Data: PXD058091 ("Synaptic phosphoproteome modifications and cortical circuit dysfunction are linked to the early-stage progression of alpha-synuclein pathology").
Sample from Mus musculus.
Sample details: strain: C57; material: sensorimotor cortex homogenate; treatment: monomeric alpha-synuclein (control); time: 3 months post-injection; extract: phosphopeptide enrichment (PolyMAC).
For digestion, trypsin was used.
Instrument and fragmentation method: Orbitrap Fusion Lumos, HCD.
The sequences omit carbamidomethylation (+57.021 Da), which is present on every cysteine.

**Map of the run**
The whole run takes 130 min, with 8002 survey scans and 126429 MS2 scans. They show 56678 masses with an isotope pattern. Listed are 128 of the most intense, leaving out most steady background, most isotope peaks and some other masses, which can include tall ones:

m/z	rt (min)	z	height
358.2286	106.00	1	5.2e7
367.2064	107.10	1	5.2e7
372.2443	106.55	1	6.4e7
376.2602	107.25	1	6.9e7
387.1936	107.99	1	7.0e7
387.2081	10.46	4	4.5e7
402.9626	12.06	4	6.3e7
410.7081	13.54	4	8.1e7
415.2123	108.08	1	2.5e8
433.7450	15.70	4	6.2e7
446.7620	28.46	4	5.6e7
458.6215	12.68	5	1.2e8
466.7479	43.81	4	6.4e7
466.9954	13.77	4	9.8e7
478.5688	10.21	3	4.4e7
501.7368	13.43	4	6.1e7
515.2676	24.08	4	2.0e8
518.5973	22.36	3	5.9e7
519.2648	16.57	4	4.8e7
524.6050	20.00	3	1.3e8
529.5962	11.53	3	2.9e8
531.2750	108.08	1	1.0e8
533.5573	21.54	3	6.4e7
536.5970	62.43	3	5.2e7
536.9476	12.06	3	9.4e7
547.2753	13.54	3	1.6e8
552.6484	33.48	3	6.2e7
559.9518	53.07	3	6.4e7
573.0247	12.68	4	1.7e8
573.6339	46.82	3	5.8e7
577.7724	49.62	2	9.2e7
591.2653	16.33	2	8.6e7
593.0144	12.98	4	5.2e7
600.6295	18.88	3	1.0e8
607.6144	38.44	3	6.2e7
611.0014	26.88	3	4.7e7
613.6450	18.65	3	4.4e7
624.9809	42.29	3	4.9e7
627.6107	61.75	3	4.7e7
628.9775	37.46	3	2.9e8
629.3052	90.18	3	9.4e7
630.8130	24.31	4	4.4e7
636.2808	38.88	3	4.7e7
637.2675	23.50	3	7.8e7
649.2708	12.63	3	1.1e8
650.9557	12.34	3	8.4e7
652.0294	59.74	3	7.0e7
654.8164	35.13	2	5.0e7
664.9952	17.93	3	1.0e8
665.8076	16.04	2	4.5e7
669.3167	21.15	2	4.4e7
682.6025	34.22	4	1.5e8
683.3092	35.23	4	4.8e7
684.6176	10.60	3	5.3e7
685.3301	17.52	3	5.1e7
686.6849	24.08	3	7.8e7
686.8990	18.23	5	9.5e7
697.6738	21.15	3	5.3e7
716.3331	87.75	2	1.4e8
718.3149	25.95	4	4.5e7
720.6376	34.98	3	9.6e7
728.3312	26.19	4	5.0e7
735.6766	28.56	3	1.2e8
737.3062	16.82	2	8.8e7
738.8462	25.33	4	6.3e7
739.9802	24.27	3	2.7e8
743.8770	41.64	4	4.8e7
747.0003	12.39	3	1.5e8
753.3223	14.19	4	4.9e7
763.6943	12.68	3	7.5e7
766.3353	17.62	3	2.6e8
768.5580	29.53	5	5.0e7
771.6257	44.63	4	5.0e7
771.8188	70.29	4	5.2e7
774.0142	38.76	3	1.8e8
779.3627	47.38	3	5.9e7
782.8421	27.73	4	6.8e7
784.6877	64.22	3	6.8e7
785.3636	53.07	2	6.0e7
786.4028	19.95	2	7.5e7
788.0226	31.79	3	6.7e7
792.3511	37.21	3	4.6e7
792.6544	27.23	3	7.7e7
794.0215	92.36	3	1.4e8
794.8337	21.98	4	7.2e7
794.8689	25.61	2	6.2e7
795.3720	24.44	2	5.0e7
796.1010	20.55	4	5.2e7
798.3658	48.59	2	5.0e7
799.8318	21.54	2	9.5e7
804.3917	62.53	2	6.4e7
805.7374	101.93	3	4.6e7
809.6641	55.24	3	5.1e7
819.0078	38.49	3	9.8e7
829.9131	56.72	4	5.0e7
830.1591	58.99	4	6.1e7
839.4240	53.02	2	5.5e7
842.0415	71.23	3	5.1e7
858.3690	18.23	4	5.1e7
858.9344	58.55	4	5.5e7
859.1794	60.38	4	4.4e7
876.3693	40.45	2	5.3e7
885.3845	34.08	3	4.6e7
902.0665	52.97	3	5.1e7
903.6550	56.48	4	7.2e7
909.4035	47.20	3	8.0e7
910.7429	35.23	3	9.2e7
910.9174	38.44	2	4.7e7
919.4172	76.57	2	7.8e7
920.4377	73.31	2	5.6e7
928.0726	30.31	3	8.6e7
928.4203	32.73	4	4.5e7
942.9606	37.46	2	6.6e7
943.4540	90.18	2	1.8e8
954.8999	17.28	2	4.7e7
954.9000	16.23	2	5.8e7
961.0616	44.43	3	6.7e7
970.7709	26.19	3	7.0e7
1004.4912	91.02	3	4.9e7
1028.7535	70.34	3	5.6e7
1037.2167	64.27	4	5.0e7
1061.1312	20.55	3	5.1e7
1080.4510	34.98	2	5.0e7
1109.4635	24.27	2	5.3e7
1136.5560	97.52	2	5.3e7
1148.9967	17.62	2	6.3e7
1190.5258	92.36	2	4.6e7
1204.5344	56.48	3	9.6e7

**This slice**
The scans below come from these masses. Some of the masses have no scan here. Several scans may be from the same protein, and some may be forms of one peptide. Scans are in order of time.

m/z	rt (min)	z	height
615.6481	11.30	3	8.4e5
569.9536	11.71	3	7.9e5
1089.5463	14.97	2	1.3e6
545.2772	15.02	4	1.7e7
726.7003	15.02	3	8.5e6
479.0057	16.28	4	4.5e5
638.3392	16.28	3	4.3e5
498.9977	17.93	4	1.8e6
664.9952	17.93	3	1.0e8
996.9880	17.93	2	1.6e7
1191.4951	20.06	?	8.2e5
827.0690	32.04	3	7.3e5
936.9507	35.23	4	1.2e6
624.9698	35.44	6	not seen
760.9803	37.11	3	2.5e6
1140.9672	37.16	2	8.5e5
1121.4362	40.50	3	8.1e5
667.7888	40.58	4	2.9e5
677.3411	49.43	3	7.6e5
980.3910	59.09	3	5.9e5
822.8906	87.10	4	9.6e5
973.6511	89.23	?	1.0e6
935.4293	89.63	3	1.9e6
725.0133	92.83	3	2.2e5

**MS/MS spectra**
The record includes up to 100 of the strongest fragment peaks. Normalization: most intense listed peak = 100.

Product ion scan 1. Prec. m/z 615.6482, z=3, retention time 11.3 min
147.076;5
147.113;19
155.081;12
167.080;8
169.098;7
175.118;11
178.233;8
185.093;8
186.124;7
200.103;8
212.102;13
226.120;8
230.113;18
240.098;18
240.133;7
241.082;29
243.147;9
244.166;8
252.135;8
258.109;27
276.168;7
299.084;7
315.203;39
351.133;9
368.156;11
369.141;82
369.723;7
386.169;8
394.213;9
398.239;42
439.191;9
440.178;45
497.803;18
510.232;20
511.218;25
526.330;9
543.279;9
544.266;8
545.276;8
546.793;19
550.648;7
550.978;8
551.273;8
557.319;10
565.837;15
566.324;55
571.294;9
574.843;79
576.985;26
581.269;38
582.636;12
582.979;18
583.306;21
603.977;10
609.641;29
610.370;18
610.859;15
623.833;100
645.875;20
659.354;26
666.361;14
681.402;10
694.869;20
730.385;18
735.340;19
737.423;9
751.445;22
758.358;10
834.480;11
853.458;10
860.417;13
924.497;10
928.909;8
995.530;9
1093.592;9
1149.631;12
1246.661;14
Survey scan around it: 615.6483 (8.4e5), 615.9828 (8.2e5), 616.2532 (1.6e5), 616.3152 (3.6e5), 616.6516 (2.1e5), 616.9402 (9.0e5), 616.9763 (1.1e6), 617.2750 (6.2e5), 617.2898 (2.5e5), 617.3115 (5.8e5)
Ranked matches:
1. QEQAAAPGPAATKKT(ph)PAK, high, 95%
Ions assigned: 147.113 y1 | 155.081 int(PG) | 169.098 int(AP) | 200.103 int(QA) | 226.120 int(APG) | 230.113 a2 | 240.098 b2-H2O | 240.133 int(AAP) | 241.082 b2-NH3 | 252.135 int(PGP) | 258.109 b2 | 315.203 y3 | 368.156 b3-H2O | 369.141 b3-NH3 | 386.169 b3 | 398.239 y4-H3PO4 | 439.191 b4-H2O | 440.178 b4-NH3 | 497.803 y10-H3PO4(2+) | 510.232 b5-H2O | 511.218 b5-NH3 | 526.330 y5-H3PO4 | 546.793 y10(2+) | 574.843 y12-H3PO4(2+) | 581.269 b6-H2O | 609.641 precursor-H2O(3+) | 610.370 y13-H3PO4(2+) | 623.833 y12(2+) | 645.875 y14-H3PO4(2+) | 659.354 y13(2+) | 666.361 b14-H2O(2+) | 681.402 y15-H3PO4(2+) | 694.869 y14(2+) | 730.385 y15(2+) | 735.340 b8-H2O | 853.458 y7 | 924.497 y8 | 995.530 y9 | 1246.661 y12

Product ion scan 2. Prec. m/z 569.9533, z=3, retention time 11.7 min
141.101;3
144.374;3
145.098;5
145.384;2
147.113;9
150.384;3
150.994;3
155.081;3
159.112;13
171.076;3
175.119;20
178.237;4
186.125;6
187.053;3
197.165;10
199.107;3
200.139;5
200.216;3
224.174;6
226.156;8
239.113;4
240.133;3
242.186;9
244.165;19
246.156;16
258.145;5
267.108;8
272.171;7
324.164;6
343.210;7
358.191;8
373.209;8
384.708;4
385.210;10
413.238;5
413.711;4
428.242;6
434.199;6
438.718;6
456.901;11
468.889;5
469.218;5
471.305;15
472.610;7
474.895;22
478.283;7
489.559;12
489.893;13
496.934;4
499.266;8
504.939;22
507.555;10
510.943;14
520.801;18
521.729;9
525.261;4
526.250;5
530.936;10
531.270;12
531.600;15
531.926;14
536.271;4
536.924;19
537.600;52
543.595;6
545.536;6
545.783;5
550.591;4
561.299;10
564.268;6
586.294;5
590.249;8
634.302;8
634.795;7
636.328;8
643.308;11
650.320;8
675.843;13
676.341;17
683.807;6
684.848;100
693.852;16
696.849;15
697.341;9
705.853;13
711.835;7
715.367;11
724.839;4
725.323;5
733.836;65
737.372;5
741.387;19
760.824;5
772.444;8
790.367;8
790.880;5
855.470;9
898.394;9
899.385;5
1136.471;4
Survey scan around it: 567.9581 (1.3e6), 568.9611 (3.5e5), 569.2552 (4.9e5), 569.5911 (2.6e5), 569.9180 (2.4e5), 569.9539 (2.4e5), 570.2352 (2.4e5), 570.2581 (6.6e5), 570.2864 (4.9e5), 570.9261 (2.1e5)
Ranked matches:
1. KLVHT(ph)GS(ph)LNINVPR, moderate, 75%
Ions assigned: 175.119 y1 | 186.125 y3(2+) | 224.174 b2-H2O | 242.186 b2 | 272.171 y2 | 489.559 y12(3+) | 489.893 y12(3+) 13C | 525.261 y9(2+) | 564.268 precursor-NH3(3+) | 684.848 y12-H3PO4(2+) | 724.839 y12-H2O(2+) | 725.323 y12-NH3(2+) | 733.836 y12(2+) | 741.387 y13-H3PO4(2+) | 790.367 y13(2+)

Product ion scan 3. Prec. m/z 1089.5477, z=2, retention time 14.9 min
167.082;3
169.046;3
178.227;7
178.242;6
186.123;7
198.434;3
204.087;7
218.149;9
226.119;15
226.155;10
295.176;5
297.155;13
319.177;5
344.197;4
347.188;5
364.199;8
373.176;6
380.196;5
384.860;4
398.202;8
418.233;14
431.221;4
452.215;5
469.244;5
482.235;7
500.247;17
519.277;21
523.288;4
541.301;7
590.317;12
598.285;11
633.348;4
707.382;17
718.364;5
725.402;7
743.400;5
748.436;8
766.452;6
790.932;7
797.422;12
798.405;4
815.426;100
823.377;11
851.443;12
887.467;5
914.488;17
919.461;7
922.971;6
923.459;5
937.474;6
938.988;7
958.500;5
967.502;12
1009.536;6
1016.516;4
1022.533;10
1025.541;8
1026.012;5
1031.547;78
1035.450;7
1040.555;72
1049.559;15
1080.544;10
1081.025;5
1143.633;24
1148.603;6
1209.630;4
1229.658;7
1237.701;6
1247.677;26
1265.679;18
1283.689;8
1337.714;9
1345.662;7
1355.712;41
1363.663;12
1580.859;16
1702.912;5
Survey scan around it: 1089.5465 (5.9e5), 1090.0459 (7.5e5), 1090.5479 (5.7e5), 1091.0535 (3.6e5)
Ranked matches:
1. GKSASS(ph)PKPDTKVPQATAEAK, high, 95%
Ions assigned: 186.123 b2 | 218.149 y2 | 226.119 int(PQ) | 226.155 int(PK) | 297.155 int(PQA) | 344.197 b4 | 347.188 y3 | 398.202 int(PQAT) | 418.233 y4 | 431.221 b5 | 469.244 b10-H3PO4(2+) | 500.247 b6-H3PO4 | 519.277 y5 | 590.317 y6 | 598.285 int(PQATAE) | 633.348 b13-H3PO4(2+) | 718.364 y7 | 725.402 b8-H3PO4 | 790.932 y15(2+) | 797.422 y8-H2O | 798.405 y8-NH3 | 815.426 y8 | 823.377 b8 | 914.488 y9 | 937.474 b10-H3PO4 | 967.502 b20-H3PO4(2+) | 1035.450 b10 | 1040.555 precursor-H3PO4(2+) | 1080.544 precursor-H2O(2+) | 1081.025 precursor-NH3(2+) | 1143.633 y11 | 1265.679 b13-H3PO4 | 1337.714 y13-H2O | 1345.662 b13-H2O | 1355.712 y13 | 1363.663 b13 | 1580.859 y15

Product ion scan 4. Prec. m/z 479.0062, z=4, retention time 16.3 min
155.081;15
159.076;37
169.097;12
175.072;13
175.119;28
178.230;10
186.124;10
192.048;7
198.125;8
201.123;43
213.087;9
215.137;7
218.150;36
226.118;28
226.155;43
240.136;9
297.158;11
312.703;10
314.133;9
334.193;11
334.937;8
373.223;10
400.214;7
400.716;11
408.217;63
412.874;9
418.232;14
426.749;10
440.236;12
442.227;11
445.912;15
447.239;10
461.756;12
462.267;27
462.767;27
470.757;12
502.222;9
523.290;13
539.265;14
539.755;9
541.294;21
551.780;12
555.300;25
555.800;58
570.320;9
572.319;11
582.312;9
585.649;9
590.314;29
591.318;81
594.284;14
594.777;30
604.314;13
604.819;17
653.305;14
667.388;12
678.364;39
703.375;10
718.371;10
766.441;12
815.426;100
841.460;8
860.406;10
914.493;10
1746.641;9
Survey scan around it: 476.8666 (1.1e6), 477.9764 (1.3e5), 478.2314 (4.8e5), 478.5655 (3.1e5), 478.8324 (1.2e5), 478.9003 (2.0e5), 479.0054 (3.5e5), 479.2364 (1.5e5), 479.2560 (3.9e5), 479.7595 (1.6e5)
Compared with scan 3, the neutral mass is about 265.09 Da lighter. The peaks in common include scan 3's y2, y4, y6, y7, y8 and y9.
Ranked matches:
1. SASSPKPDTKVPQATAEAK, very high, 99%
Ions assigned: 159.076 b2 | 201.123 y2-NH3 | 218.150 y2 | 297.158 int(PQA) | 314.133 int(PDT) | 400.214 y4-H2O | 408.217 y8(2+) | 418.232 y4 | 442.227 int(KPDT) | 541.294 int(PDTKV) | 572.319 y11(2+) | 585.649 y17(3+) | 590.314 y6 | 678.364 y13(2+) | 718.371 y7 | 815.426 y8 | 914.493 y9

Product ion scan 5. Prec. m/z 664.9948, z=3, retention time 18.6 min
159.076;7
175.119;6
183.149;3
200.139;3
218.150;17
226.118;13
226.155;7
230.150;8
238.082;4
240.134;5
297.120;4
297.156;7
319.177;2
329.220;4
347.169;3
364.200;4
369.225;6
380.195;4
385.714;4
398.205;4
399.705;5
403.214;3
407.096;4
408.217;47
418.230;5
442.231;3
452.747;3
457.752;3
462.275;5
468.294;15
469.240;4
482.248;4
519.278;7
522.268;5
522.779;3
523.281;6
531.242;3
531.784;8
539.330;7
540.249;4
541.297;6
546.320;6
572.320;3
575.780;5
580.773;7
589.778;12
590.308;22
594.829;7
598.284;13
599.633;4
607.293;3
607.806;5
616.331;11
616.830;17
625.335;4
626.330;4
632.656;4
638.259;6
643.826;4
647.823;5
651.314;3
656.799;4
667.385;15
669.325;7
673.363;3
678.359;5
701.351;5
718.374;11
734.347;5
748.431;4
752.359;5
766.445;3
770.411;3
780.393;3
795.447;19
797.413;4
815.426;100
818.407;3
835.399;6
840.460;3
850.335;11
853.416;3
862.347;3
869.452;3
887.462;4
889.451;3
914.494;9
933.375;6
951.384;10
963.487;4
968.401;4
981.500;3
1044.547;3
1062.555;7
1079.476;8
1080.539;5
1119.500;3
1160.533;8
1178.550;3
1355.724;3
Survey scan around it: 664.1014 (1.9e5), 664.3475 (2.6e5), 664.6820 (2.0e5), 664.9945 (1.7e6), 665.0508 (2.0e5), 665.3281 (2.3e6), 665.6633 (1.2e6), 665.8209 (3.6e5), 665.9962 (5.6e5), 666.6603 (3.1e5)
Relative to scan 4, this peptide measures about 79.97 Da heavier. The peaks in common include that scan's y2, y4, y7, y8, y8(2+), y9, y11(2+) and y13(2+).
Ranked matches:
1. SASS(ph)PKPDTKVPQATAEAK, high, 85%
2. SAS(ph)SPKPDTKVPQATAEAK, very low, 15%
The site of the modification is ambiguous.
Ions assigned for the leading candidate: 159.076 b2 | 200.139 y2-H2O | 218.150 y2 | 226.118 int(PQ) | 226.155 int(PK) | 230.150 int(TK) | 297.156 int(PQA) | 329.220 int(TKV) | 398.205 int(PQAT) | 399.705 y8-NH3(2+) | 408.217 y8(2+) | 418.230 y4 | 442.231 int(KPDT) | 457.752 y9(2+) | 469.240 int(PQATA) | 519.278 y5 | 531.242 b10-H2O(2+) | 540.249 b10(2+) | 541.297 int(PDTKV) | 572.320 y11(2+) | 580.773 b11-H2O(2+) | 589.778 b11(2+) | 598.284 int(PQATAE) | 638.259 b6 | 678.359 y13(2+) | 701.351 y7-NH3 | 718.374 y7 | 752.359 b8-H3PO4 | 797.413 y8-H2O | 815.426 y8 | 850.335 b8 | 914.494 y9 | 933.375 b9-H2O | 951.384 b9 | 981.500 b10-H3PO4 | 1079.476 b10 | 1160.533 b11-H2O | 1178.550 b11 | 1355.724 y13

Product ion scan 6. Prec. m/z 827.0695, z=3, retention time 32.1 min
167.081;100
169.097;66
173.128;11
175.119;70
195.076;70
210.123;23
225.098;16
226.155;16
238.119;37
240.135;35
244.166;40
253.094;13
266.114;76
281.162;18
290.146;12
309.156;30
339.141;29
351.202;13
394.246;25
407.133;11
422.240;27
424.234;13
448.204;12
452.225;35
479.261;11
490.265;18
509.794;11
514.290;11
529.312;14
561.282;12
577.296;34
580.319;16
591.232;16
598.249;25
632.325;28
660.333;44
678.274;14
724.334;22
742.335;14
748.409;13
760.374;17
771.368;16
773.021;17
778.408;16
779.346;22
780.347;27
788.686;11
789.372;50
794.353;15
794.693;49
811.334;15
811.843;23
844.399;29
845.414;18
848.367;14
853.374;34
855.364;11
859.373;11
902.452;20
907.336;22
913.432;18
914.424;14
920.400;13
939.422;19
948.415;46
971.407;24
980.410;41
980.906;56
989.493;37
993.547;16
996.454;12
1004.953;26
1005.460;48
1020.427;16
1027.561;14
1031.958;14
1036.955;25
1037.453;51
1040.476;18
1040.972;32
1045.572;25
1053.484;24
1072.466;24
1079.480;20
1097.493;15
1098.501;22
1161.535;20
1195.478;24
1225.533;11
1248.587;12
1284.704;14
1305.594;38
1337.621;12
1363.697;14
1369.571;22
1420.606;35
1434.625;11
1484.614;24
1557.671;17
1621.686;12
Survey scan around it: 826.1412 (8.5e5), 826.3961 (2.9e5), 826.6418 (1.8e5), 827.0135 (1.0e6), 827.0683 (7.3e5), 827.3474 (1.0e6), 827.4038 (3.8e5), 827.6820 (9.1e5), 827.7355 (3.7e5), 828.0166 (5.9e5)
Ranked matches:
1. HSNLKPAPTVPAAPSS(ph)PDATSEPK, high, 85%
2. HSNLKPAPTVPAAPS(ph)SPDATSEPK, very low, 10%
The site of the modification is ambiguous.
Ions assigned for the leading candidate: 225.098 b2 | 226.155 y2-H2O | 244.166 y2 | 339.141 b3 | 452.225 b4 | 514.290 b10-H2O(2+) | 561.282 y5 | 580.319 b5 | 598.249 y11(2+) | 632.325 y6 | 748.409 b7 | 844.399 y8 | 913.432 y9-H3PO4 | 1027.561 b10-H2O | 1045.572 b10 | 1195.478 y11 | 1284.704 b13 | 1434.625 y14

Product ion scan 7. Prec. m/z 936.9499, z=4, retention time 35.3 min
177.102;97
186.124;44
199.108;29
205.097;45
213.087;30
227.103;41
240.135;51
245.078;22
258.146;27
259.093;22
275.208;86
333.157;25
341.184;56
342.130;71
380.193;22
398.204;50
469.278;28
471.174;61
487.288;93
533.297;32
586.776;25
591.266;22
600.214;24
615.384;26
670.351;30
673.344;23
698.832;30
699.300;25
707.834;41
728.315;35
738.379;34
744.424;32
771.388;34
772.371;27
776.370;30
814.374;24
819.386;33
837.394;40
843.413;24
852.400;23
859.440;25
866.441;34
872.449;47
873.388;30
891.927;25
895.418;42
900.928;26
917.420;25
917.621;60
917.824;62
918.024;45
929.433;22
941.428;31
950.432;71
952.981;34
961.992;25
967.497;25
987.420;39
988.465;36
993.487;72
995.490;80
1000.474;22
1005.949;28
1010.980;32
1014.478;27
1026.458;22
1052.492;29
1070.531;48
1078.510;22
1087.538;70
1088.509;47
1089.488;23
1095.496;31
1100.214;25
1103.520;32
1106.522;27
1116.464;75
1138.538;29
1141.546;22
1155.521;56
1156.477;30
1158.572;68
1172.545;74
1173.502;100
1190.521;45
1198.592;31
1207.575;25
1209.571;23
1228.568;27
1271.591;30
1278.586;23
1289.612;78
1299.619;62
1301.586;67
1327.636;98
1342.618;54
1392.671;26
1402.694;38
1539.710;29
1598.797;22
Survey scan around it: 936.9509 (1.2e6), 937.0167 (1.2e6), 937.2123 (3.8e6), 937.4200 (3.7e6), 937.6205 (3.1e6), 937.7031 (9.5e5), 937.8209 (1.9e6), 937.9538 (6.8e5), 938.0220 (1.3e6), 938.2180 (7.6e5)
Ranked matches:
1. GFQPSRPTAQQEPDGKPASS(ph)PVIMASQTTHKEEK, moderate, 65%
2. GFQPSRPTAQQEPDGKPAS(ph)SPVIMASQTTHKEEK, very low, 35%
The site of the modification is ambiguous.
Ions assigned for the leading candidate: 177.102 a2 | 205.097 b2 | 258.146 y2-H2O | 333.157 b3 | 342.130 int(EPD) | 398.204 int(PTAQ) | 533.297 y4 | 670.351 y5 | 673.344 b6 | 771.388 y6 | 819.386 b23(3+) | 872.449 y7 | 961.992 y18-H3PO4(2+) | 1010.980 y18(2+) | 1070.531 b10 | 1087.538 y9 | 1103.520 y20(2+) | 1141.546 y10-NH3 | 1158.572 y10 | 1198.592 b11 | 1209.571 y22(2+) | 1228.568 b23(2+) | 1271.591 y11-H2O | 1289.612 y11 | 1327.636 b12 | 1402.694 y12 | 1539.710 b14 | 1598.797 y14

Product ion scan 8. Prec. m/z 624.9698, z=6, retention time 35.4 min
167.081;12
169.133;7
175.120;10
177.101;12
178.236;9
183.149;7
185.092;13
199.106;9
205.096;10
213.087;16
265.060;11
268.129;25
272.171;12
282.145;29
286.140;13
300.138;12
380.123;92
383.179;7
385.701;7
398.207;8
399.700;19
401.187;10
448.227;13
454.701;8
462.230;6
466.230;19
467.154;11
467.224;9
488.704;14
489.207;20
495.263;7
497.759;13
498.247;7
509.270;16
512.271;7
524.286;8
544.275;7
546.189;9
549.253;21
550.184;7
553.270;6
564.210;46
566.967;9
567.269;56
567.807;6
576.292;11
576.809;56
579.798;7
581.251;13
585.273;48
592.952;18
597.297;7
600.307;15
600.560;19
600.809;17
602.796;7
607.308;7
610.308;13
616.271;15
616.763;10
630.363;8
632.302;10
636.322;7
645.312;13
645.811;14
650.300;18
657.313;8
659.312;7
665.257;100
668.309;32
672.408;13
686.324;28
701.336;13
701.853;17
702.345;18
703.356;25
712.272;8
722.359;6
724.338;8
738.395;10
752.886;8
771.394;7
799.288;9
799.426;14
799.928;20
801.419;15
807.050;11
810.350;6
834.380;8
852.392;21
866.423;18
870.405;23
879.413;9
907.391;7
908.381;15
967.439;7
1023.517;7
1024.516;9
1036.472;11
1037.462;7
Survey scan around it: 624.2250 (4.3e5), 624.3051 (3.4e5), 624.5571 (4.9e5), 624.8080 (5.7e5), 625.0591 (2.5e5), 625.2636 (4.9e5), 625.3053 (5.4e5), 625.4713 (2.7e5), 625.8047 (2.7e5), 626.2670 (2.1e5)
Ranked matches:
1. GFQPSRPTAQQEPDGKPASS(ph)PVIMASQTTHKEEK, very low, 25%
2. GFQPSRPT(ph)AQQEPDGKPASSPVIMASQTTHKEEK, very low, 20%
3. GFQPS(ph)RPTAQQEPDGKPASSPVIMASQTTHKEEK, very low, 15%
4. GFQPSRPTAQQEPDGKPAS(ph)SPVIMASQTTHKEEK, very low, 5%
The site of the modification is ambiguous.
Ions assigned for the leading candidate: 177.101 a2 | 205.096 b2 | 385.701 b7(2+) | 544.275 y9(2+) | 579.798 y10(2+) | 645.312 y11(2+) | 645.811 y11(2+) 13C | 701.853 y12(2+) | 771.394 y6 | 799.928 y14(2+)

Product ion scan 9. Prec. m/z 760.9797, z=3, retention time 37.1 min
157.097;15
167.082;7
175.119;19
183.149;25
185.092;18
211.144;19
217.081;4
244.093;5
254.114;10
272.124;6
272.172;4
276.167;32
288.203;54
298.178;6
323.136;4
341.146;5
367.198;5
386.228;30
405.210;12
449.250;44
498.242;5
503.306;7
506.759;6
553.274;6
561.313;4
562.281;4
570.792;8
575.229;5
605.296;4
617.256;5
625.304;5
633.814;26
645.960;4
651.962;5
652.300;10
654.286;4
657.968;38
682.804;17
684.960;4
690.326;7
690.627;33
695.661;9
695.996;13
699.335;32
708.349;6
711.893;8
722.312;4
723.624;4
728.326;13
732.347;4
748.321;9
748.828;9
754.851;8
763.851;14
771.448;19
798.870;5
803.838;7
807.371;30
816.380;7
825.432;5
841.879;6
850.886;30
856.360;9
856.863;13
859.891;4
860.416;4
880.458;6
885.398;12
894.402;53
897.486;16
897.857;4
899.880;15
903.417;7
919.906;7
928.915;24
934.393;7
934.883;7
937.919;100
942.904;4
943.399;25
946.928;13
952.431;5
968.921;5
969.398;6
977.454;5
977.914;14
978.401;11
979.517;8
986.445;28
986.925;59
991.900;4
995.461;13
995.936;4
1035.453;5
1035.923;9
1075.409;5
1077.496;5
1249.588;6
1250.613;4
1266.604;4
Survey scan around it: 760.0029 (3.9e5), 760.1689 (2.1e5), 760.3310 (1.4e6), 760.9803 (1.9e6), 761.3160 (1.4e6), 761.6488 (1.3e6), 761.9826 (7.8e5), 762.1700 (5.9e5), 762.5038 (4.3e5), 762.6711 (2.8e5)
Ranked matches:
1. LPSSSSEMGS(ph)QDGS(ph)PLRETR, very high, 99%
Ions assigned: 175.119 y1 | 183.149 a2 | 211.144 b2 | 254.114 int(PSS-H2O) | 272.124 int(PSS) | 276.167 y2 | 298.178 b3 | 367.198 b4-H2O | 386.228 y6(2+) | 405.210 y3 | 449.250 y8-H3PO4(2+) | 498.242 y8(2+) | 506.759 y9-H3PO4(2+) | 561.313 y4 | 570.792 y10-H3PO4(2+) | 575.229 int(PSSSSE) | 654.286 y11-H3PO4(2+) | 682.804 y12-H3PO4(2+) | 728.326 precursor-H3PO4(3+) | 748.321 y13-H3PO4(2+) | 748.828 y13-H3PO4(2+) 13C | 771.448 y6 | 856.360 y15-H3PO4(2+) | 856.863 y15-H3PO4(2+) 13C | 897.486 y8-H3PO4 | 899.880 y16-H3PO4(2+) | 943.399 y17-H3PO4(2+) | 977.454 y8-H2O | 995.461 y8 | 1075.409 y19-H2O(2+)

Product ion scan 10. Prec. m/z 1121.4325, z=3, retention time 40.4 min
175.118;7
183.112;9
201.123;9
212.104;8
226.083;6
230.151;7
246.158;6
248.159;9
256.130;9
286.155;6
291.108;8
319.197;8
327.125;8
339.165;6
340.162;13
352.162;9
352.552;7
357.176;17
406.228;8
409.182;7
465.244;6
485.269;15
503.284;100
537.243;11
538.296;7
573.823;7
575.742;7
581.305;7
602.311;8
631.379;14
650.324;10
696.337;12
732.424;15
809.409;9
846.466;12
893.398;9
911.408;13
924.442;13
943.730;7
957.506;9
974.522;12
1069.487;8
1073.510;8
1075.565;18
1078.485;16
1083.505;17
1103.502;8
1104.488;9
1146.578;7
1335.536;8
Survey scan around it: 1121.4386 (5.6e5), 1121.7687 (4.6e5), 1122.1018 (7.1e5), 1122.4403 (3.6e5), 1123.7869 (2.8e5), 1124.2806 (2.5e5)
Ranked matches:
1. GT(ph)GPGGQLQDLDCS(ph)SS(ph)DDEGATQNTKPSATK, very low, 25%
2. GT(ph)GPGGQLQDLDCSS(ph)S(ph)DDEGATQNTKPSATK, very low, 25%
3. GT(ph)GPGGQLQDLDCS(ph)S(ph)SDDEGATQNTKPSATK, very low, 25%
4. GTGPGGQLQDLDCS(ph)S(ph)S(ph)DDEGATQNTKPSATK, very low, 15%
The site of the modification is ambiguous.
Ions assigned for the leading candidate: 212.104 int(GPG) | 230.151 y2-H2O | 248.159 y2 | 256.130 int(PSA) | 319.197 y3 | 340.162 int(PGGQ) | 352.162 b5-H3PO4 | 357.176 int(LQD) | 406.228 y4 | 409.182 b6-H3PO4 | 485.269 y5-H2O | 503.284 y5 | 537.243 b7-H3PO4 | 538.296 y10(2+) | 581.305 int(PGGQLQ) | 602.311 y12(2+) | 631.379 y6 | 650.324 b8-H3PO4 | 732.424 y7 | 846.466 y8 | 893.398 b10-H3PO4 | 957.506 y9-NH3 | 974.522 y9 | 1075.565 y10 | 1104.488 b11

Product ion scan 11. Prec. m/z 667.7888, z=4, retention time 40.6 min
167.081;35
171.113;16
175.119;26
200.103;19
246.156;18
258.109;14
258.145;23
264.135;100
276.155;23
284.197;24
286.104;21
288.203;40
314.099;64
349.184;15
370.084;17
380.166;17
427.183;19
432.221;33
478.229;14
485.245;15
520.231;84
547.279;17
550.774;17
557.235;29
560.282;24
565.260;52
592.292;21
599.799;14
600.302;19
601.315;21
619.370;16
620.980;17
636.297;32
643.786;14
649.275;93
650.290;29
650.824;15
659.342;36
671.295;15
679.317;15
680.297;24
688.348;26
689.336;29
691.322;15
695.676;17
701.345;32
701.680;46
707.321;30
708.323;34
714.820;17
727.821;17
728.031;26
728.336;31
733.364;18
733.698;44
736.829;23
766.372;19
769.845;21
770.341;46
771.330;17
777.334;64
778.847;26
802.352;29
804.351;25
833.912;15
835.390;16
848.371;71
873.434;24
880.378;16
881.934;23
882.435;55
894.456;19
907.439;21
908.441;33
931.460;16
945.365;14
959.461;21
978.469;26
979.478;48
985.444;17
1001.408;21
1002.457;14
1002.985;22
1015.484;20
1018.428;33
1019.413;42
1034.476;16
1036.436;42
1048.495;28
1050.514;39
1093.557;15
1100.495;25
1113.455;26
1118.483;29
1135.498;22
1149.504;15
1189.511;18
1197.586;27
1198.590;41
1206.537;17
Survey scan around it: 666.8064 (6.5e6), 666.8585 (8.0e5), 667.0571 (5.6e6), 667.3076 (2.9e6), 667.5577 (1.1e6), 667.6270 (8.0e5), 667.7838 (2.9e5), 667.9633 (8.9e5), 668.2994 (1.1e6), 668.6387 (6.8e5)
Ranked matches:
1. VEEHS(ph)PLERDSLMPSDEASESSR as its M+1 isotope, high, 85%
2. VEEHSPLERDS(ph)LMPSDEASESSR as its M+1 isotope, very low, 5%
The site of the modification is ambiguous.
Ions assigned for the leading candidate: 175.119 y1 | 349.184 y3 | 478.229 y4 | 565.260 y5 | 636.297 y6 | 680.297 b11(2+) | 727.821 b12-H2O(2+) | 736.829 b12(2+) | 802.352 b13(2+) | 880.378 y8 | 1001.408 b8

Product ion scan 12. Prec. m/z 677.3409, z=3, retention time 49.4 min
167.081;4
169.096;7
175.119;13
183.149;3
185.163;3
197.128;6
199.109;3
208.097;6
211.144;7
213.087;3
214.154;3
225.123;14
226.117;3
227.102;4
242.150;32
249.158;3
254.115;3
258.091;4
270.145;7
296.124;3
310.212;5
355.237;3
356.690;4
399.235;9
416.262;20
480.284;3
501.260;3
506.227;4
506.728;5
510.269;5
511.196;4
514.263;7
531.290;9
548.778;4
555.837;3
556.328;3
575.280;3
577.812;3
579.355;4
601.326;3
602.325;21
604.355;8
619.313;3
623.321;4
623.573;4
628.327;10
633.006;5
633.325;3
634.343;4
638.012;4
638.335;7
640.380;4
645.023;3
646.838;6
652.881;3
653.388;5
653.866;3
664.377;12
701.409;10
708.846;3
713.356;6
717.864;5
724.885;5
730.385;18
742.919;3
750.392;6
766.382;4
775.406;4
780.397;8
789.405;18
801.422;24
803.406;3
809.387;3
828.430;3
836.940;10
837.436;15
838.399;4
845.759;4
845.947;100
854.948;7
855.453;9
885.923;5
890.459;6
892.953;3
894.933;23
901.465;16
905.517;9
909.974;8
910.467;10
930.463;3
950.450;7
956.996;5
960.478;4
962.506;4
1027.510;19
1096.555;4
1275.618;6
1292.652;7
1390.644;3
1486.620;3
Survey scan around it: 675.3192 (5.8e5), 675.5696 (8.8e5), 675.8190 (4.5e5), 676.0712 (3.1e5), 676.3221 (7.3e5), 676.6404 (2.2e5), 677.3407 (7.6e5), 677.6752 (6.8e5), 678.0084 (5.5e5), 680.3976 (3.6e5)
Ranked matches:
1. LQLERPVS(ph)PEAQADLQR, very high, 99%
Ions assigned: 175.119 y1 | 197.128 int(PV) | 199.109 int(PE-CO) | 214.154 a2 | 225.123 b2-NH3 | 227.102 int(PE) | 242.150 b2 | 355.237 b3 | 356.690 y6-H2O(2+) | 399.235 y3-NH3 | 416.262 y3 | 514.263 y9(2+) | 531.290 y4 | 548.778 y10-H3PO4(2+) | 602.325 y5 | 640.380 b5 | 646.838 y12-H3PO4(2+) | 713.356 y6-NH3 | 724.885 y13-H3PO4(2+) | 730.385 y6 | 789.405 y14-H3PO4(2+) | 801.422 y7 | 838.399 y14(2+) | 845.947 y15-H3PO4(2+) | 885.923 y15-H2O(2+) | 894.933 y15(2+) | 905.517 b8-H3PO4 | 909.974 y16-H3PO4(2+) | 930.463 y8 | 950.450 y16-NH3(2+) | 1027.510 y9 | 1292.652 y12-H3PO4 | 1390.644 y12

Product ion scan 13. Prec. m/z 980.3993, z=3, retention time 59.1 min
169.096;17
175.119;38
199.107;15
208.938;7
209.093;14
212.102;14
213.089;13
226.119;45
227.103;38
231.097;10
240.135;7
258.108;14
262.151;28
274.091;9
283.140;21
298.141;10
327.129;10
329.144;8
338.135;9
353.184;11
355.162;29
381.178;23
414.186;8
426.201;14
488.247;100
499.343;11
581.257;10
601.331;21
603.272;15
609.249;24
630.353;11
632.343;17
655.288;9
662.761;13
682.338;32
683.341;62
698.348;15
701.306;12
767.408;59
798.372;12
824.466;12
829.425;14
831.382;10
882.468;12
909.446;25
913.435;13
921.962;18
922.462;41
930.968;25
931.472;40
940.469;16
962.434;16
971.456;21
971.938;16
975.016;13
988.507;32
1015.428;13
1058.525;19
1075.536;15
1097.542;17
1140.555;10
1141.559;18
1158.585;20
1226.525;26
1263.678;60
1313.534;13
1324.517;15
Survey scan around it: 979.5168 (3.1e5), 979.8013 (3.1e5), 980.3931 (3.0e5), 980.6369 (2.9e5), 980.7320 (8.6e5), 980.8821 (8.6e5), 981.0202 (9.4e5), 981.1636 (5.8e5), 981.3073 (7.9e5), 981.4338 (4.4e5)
Ranked matches:
1. QSCLHPFTEDDAVDPNDS(ph)DIDPESR, high, 90%
Ions assigned: 175.119 y1 | 262.151 y2 | 327.129 int(DPN) | 426.201 int(VDPN) | 488.247 y4 | 603.272 y5 | 609.249 b5-NH3 | 662.761 y11(2+) | 698.348 y6-H2O | 831.382 y7 | 971.456 b8 | 1015.428 y9-H3PO4 | 1226.525 y11-H3PO4 | 1313.534 b11-NH3 | 1324.517 y11

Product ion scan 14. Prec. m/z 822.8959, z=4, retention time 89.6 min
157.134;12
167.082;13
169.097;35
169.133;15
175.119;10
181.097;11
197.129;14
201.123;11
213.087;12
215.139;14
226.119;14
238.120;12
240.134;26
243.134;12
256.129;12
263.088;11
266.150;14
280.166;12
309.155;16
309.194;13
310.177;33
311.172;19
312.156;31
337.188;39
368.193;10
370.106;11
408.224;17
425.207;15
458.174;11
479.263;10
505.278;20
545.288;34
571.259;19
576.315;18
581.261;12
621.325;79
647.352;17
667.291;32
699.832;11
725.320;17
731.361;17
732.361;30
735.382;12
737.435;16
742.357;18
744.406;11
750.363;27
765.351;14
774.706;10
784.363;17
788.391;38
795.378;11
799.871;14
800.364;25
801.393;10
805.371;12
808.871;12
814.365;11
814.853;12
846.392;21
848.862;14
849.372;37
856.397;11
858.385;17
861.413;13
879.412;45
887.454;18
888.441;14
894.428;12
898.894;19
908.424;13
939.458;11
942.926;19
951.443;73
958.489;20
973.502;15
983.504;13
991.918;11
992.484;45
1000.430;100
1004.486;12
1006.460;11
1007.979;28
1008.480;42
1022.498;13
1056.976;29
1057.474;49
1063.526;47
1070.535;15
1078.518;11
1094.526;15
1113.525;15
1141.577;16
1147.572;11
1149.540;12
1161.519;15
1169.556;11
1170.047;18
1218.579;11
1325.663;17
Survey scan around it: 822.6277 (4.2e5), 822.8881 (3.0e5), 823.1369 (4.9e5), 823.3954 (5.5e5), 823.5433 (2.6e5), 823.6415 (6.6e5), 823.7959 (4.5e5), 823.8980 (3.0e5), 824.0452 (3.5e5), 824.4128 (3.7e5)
Ranked matches:
1. VTQREHS(ph)NEHVTESVADLLALEEPVDYK, very low, 35%
2. VTQREHSNEHVT(ph)ESVADLLALEEPVDYK, very low, 35%
3. VTQREHSNEHVTES(ph)VADLLALEEPVDYK, very low, 15%
The site of the modification is ambiguous.
Ions assigned for the leading candidate: 201.123 b2 | 310.177 y2 | 311.172 b3-H2O | 312.156 b3-NH3 | 425.207 y3 | 621.325 y5 | 667.291 b17(3+) | 732.361 y6-H2O | 750.363 y6 | 765.351 b13-H3PO4(2+) | 808.871 b14-H3PO4(2+) | 848.862 b14-H2O(2+) | 861.413 y7-H2O | 879.412 y7 | 887.454 y16-NH3(2+) | 898.894 b15-NH3(2+) | 942.926 b16(2+) | 951.443 b17-H3PO4(2+) | 991.918 b17-NH3(2+) | 992.484 y8 | 1000.430 b17(2+) | 1007.979 b18-H3PO4(2+) | 1008.480 b18-H3PO4(2+) 13C | 1056.976 b18(2+) | 1057.474 b18(2+) 13C | 1063.526 y9 | 1113.525 b19(2+)

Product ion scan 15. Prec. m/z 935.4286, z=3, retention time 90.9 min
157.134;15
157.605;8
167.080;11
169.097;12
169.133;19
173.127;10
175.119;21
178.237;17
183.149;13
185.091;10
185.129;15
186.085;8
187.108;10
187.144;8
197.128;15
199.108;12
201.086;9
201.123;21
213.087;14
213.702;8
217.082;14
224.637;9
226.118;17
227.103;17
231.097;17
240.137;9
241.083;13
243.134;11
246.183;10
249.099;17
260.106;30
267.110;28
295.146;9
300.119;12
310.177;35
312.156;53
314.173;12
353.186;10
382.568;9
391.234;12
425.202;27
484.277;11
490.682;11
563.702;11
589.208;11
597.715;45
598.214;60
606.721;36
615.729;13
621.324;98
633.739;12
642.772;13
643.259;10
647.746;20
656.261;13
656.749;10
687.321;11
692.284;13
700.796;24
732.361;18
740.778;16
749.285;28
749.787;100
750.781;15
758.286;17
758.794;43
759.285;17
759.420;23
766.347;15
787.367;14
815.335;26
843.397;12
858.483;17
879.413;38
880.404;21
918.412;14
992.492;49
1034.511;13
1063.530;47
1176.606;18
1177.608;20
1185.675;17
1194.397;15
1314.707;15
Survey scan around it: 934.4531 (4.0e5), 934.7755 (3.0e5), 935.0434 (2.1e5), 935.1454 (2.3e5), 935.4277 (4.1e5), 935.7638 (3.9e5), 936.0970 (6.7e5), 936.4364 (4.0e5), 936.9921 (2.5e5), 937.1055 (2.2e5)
Ranked matches:
1. EHS(ph)NEHVTESVADLLALEEPVDYK, moderate, 70%
2. EHSNEHVT(ph)ESVADLLALEEPVDYK, very low, 10%
3. EHSNEHVTES(ph)VADLLALEEPVDYK, very low, 10%
The site of the modification is ambiguous.
Ions assigned for the leading candidate: 249.099 b2-H2O | 267.110 b2 | 310.177 y2 | 312.156 int(PVD) | 314.173 int(ALE) | 425.202 y3 | 563.702 b9-NH3(2+) | 606.721 b10-H2O(2+) | 615.729 b10(2+) | 621.324 y5 | 656.261 b11-H2O(2+) | 656.749 b11-NH3(2+) | 732.361 y6-H2O | 749.285 b13-H2O(2+) | 749.787 b13-NH3(2+) | 758.286 b13(2+) | 815.335 b7-H3PO4 | 879.413 y7 | 992.492 y8 | 1063.530 y9 | 1176.606 y10 | 1177.608 y10 13C

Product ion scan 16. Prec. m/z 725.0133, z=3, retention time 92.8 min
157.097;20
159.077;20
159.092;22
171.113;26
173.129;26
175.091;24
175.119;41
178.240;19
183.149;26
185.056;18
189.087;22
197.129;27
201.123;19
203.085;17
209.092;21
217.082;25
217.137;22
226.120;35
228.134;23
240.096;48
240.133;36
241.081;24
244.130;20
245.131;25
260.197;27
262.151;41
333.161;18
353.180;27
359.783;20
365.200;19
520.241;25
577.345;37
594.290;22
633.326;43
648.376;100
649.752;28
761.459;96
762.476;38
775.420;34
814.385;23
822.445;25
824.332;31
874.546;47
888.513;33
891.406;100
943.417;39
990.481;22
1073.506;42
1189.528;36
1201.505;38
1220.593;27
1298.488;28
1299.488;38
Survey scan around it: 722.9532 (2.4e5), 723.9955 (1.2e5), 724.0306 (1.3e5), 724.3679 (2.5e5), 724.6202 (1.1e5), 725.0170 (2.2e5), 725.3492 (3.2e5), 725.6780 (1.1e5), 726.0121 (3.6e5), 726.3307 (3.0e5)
Ranked matches:
1. AMSIASILTNT(ph)VEELEESR, low, 50%
2. AMSIAS(ph)ILTNTVEELEESR, very low, 15%
3. AMS(ph)IASILTNTVEELEESR, very low, 10%
4. AMSIASILT(ph)NTVEELEESR, very low, 5%
The site of the modification is ambiguous.
Ions assigned for the leading candidate: 175.091 a2 | 175.119 y1 | 203.085 b2 | 262.151 y2 | 520.241 y4 | 633.326 y5 | 891.406 y7 | 990.481 y8 | 1073.506 y9-H3PO4

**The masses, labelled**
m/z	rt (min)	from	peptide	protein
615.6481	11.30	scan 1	QEQAAAPGPAATKKT(ph)PAK	Cend1
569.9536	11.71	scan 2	KLVHT(ph)GS(ph)LNINVPR (uncertain)	Pde4a, if the peptide is right
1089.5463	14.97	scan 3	GKSASS(ph)PKPDTKVPQATAEAK	Cend1
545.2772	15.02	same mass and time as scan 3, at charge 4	GKSASS(ph)PKPDTKVPQATAEAK	Cend1
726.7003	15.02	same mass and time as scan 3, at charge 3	GKSASS(ph)PKPDTKVPQATAEAK	Cend1
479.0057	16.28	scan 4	SASSPKPDTKVPQATAEAK	Cend1
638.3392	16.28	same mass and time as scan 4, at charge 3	SASSPKPDTKVPQATAEAK	Cend1
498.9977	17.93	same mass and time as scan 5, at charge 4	SASS(ph)PKPDTKVPQATAEAK (site uncertain)	Cend1
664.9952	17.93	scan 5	SASS(ph)PKPDTKVPQATAEAK (site uncertain)	Cend1
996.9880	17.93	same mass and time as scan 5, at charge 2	SASS(ph)PKPDTKVPQATAEAK (site uncertain)	Cend1
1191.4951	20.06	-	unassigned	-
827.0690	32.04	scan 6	HSNLKPAPTVPAAPSS(ph)PDATSEPK (site uncertain)	Cend1
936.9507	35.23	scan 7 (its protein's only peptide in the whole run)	GFQPSRPTAQQEPDGKPASS(ph)PVIMASQTTHKEEK (site uncertain)	Copb2 (rests on one peptide)
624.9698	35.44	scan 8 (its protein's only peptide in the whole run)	GFQPSRPTAQQEPDGKPASS(ph)PVIMASQTTHKEEK (only a guess)	Copb2, if the peptide is right (rests on one peptide)
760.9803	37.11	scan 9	LPSSSSEMGS(ph)QDGS(ph)PLRETR	Ggt7
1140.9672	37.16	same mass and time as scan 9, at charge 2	LPSSSSEMGS(ph)QDGS(ph)PLRETR	Ggt7
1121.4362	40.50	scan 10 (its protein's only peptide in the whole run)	GT(ph)GPGGQLQDLDCS(ph)SS(ph)DDEGATQNTKPSATK (site uncertain)	Srpra (rests on one peptide)
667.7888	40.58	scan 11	VEEHS(ph)PLERDSLMPSDEASESSR as its M+1 isotope (site uncertain)	Cacnb3
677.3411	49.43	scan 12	LQLERPVS(ph)PEAQADLQR	Nhsl3
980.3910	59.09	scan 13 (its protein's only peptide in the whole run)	QSCLHPFTEDDAVDPNDS(ph)DIDPESR	Abca1 (rests on one peptide)
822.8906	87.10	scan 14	VTQREHS(ph)NEHVTESVADLLALEEPVDYK (site uncertain)	Slc6a17
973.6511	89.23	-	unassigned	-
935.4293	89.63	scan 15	EHS(ph)NEHVTESVADLLALEEPVDYK (site uncertain)	Slc6a17
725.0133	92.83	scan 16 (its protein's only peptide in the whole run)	AMSIASILTNT(ph)VEELEESR (site uncertain)	Scn1a (rests on one peptide)

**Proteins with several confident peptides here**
- Scans 1, 3, 4, 5 and 6: 4 peptides of Cell cycle exit and neuronal differentiation protein 1 (Cend1, Q9JKC6). These scans cover residues 5-25, 49-66 and 75-98 of its 149 residues.
- Scans 14 and 15: 2 peptides of Sodium-dependent neutral amino acid transporter SLC6A17 (Slc6a17, Q8BJI1). These scans cover residues 7-34 of its 727 residues.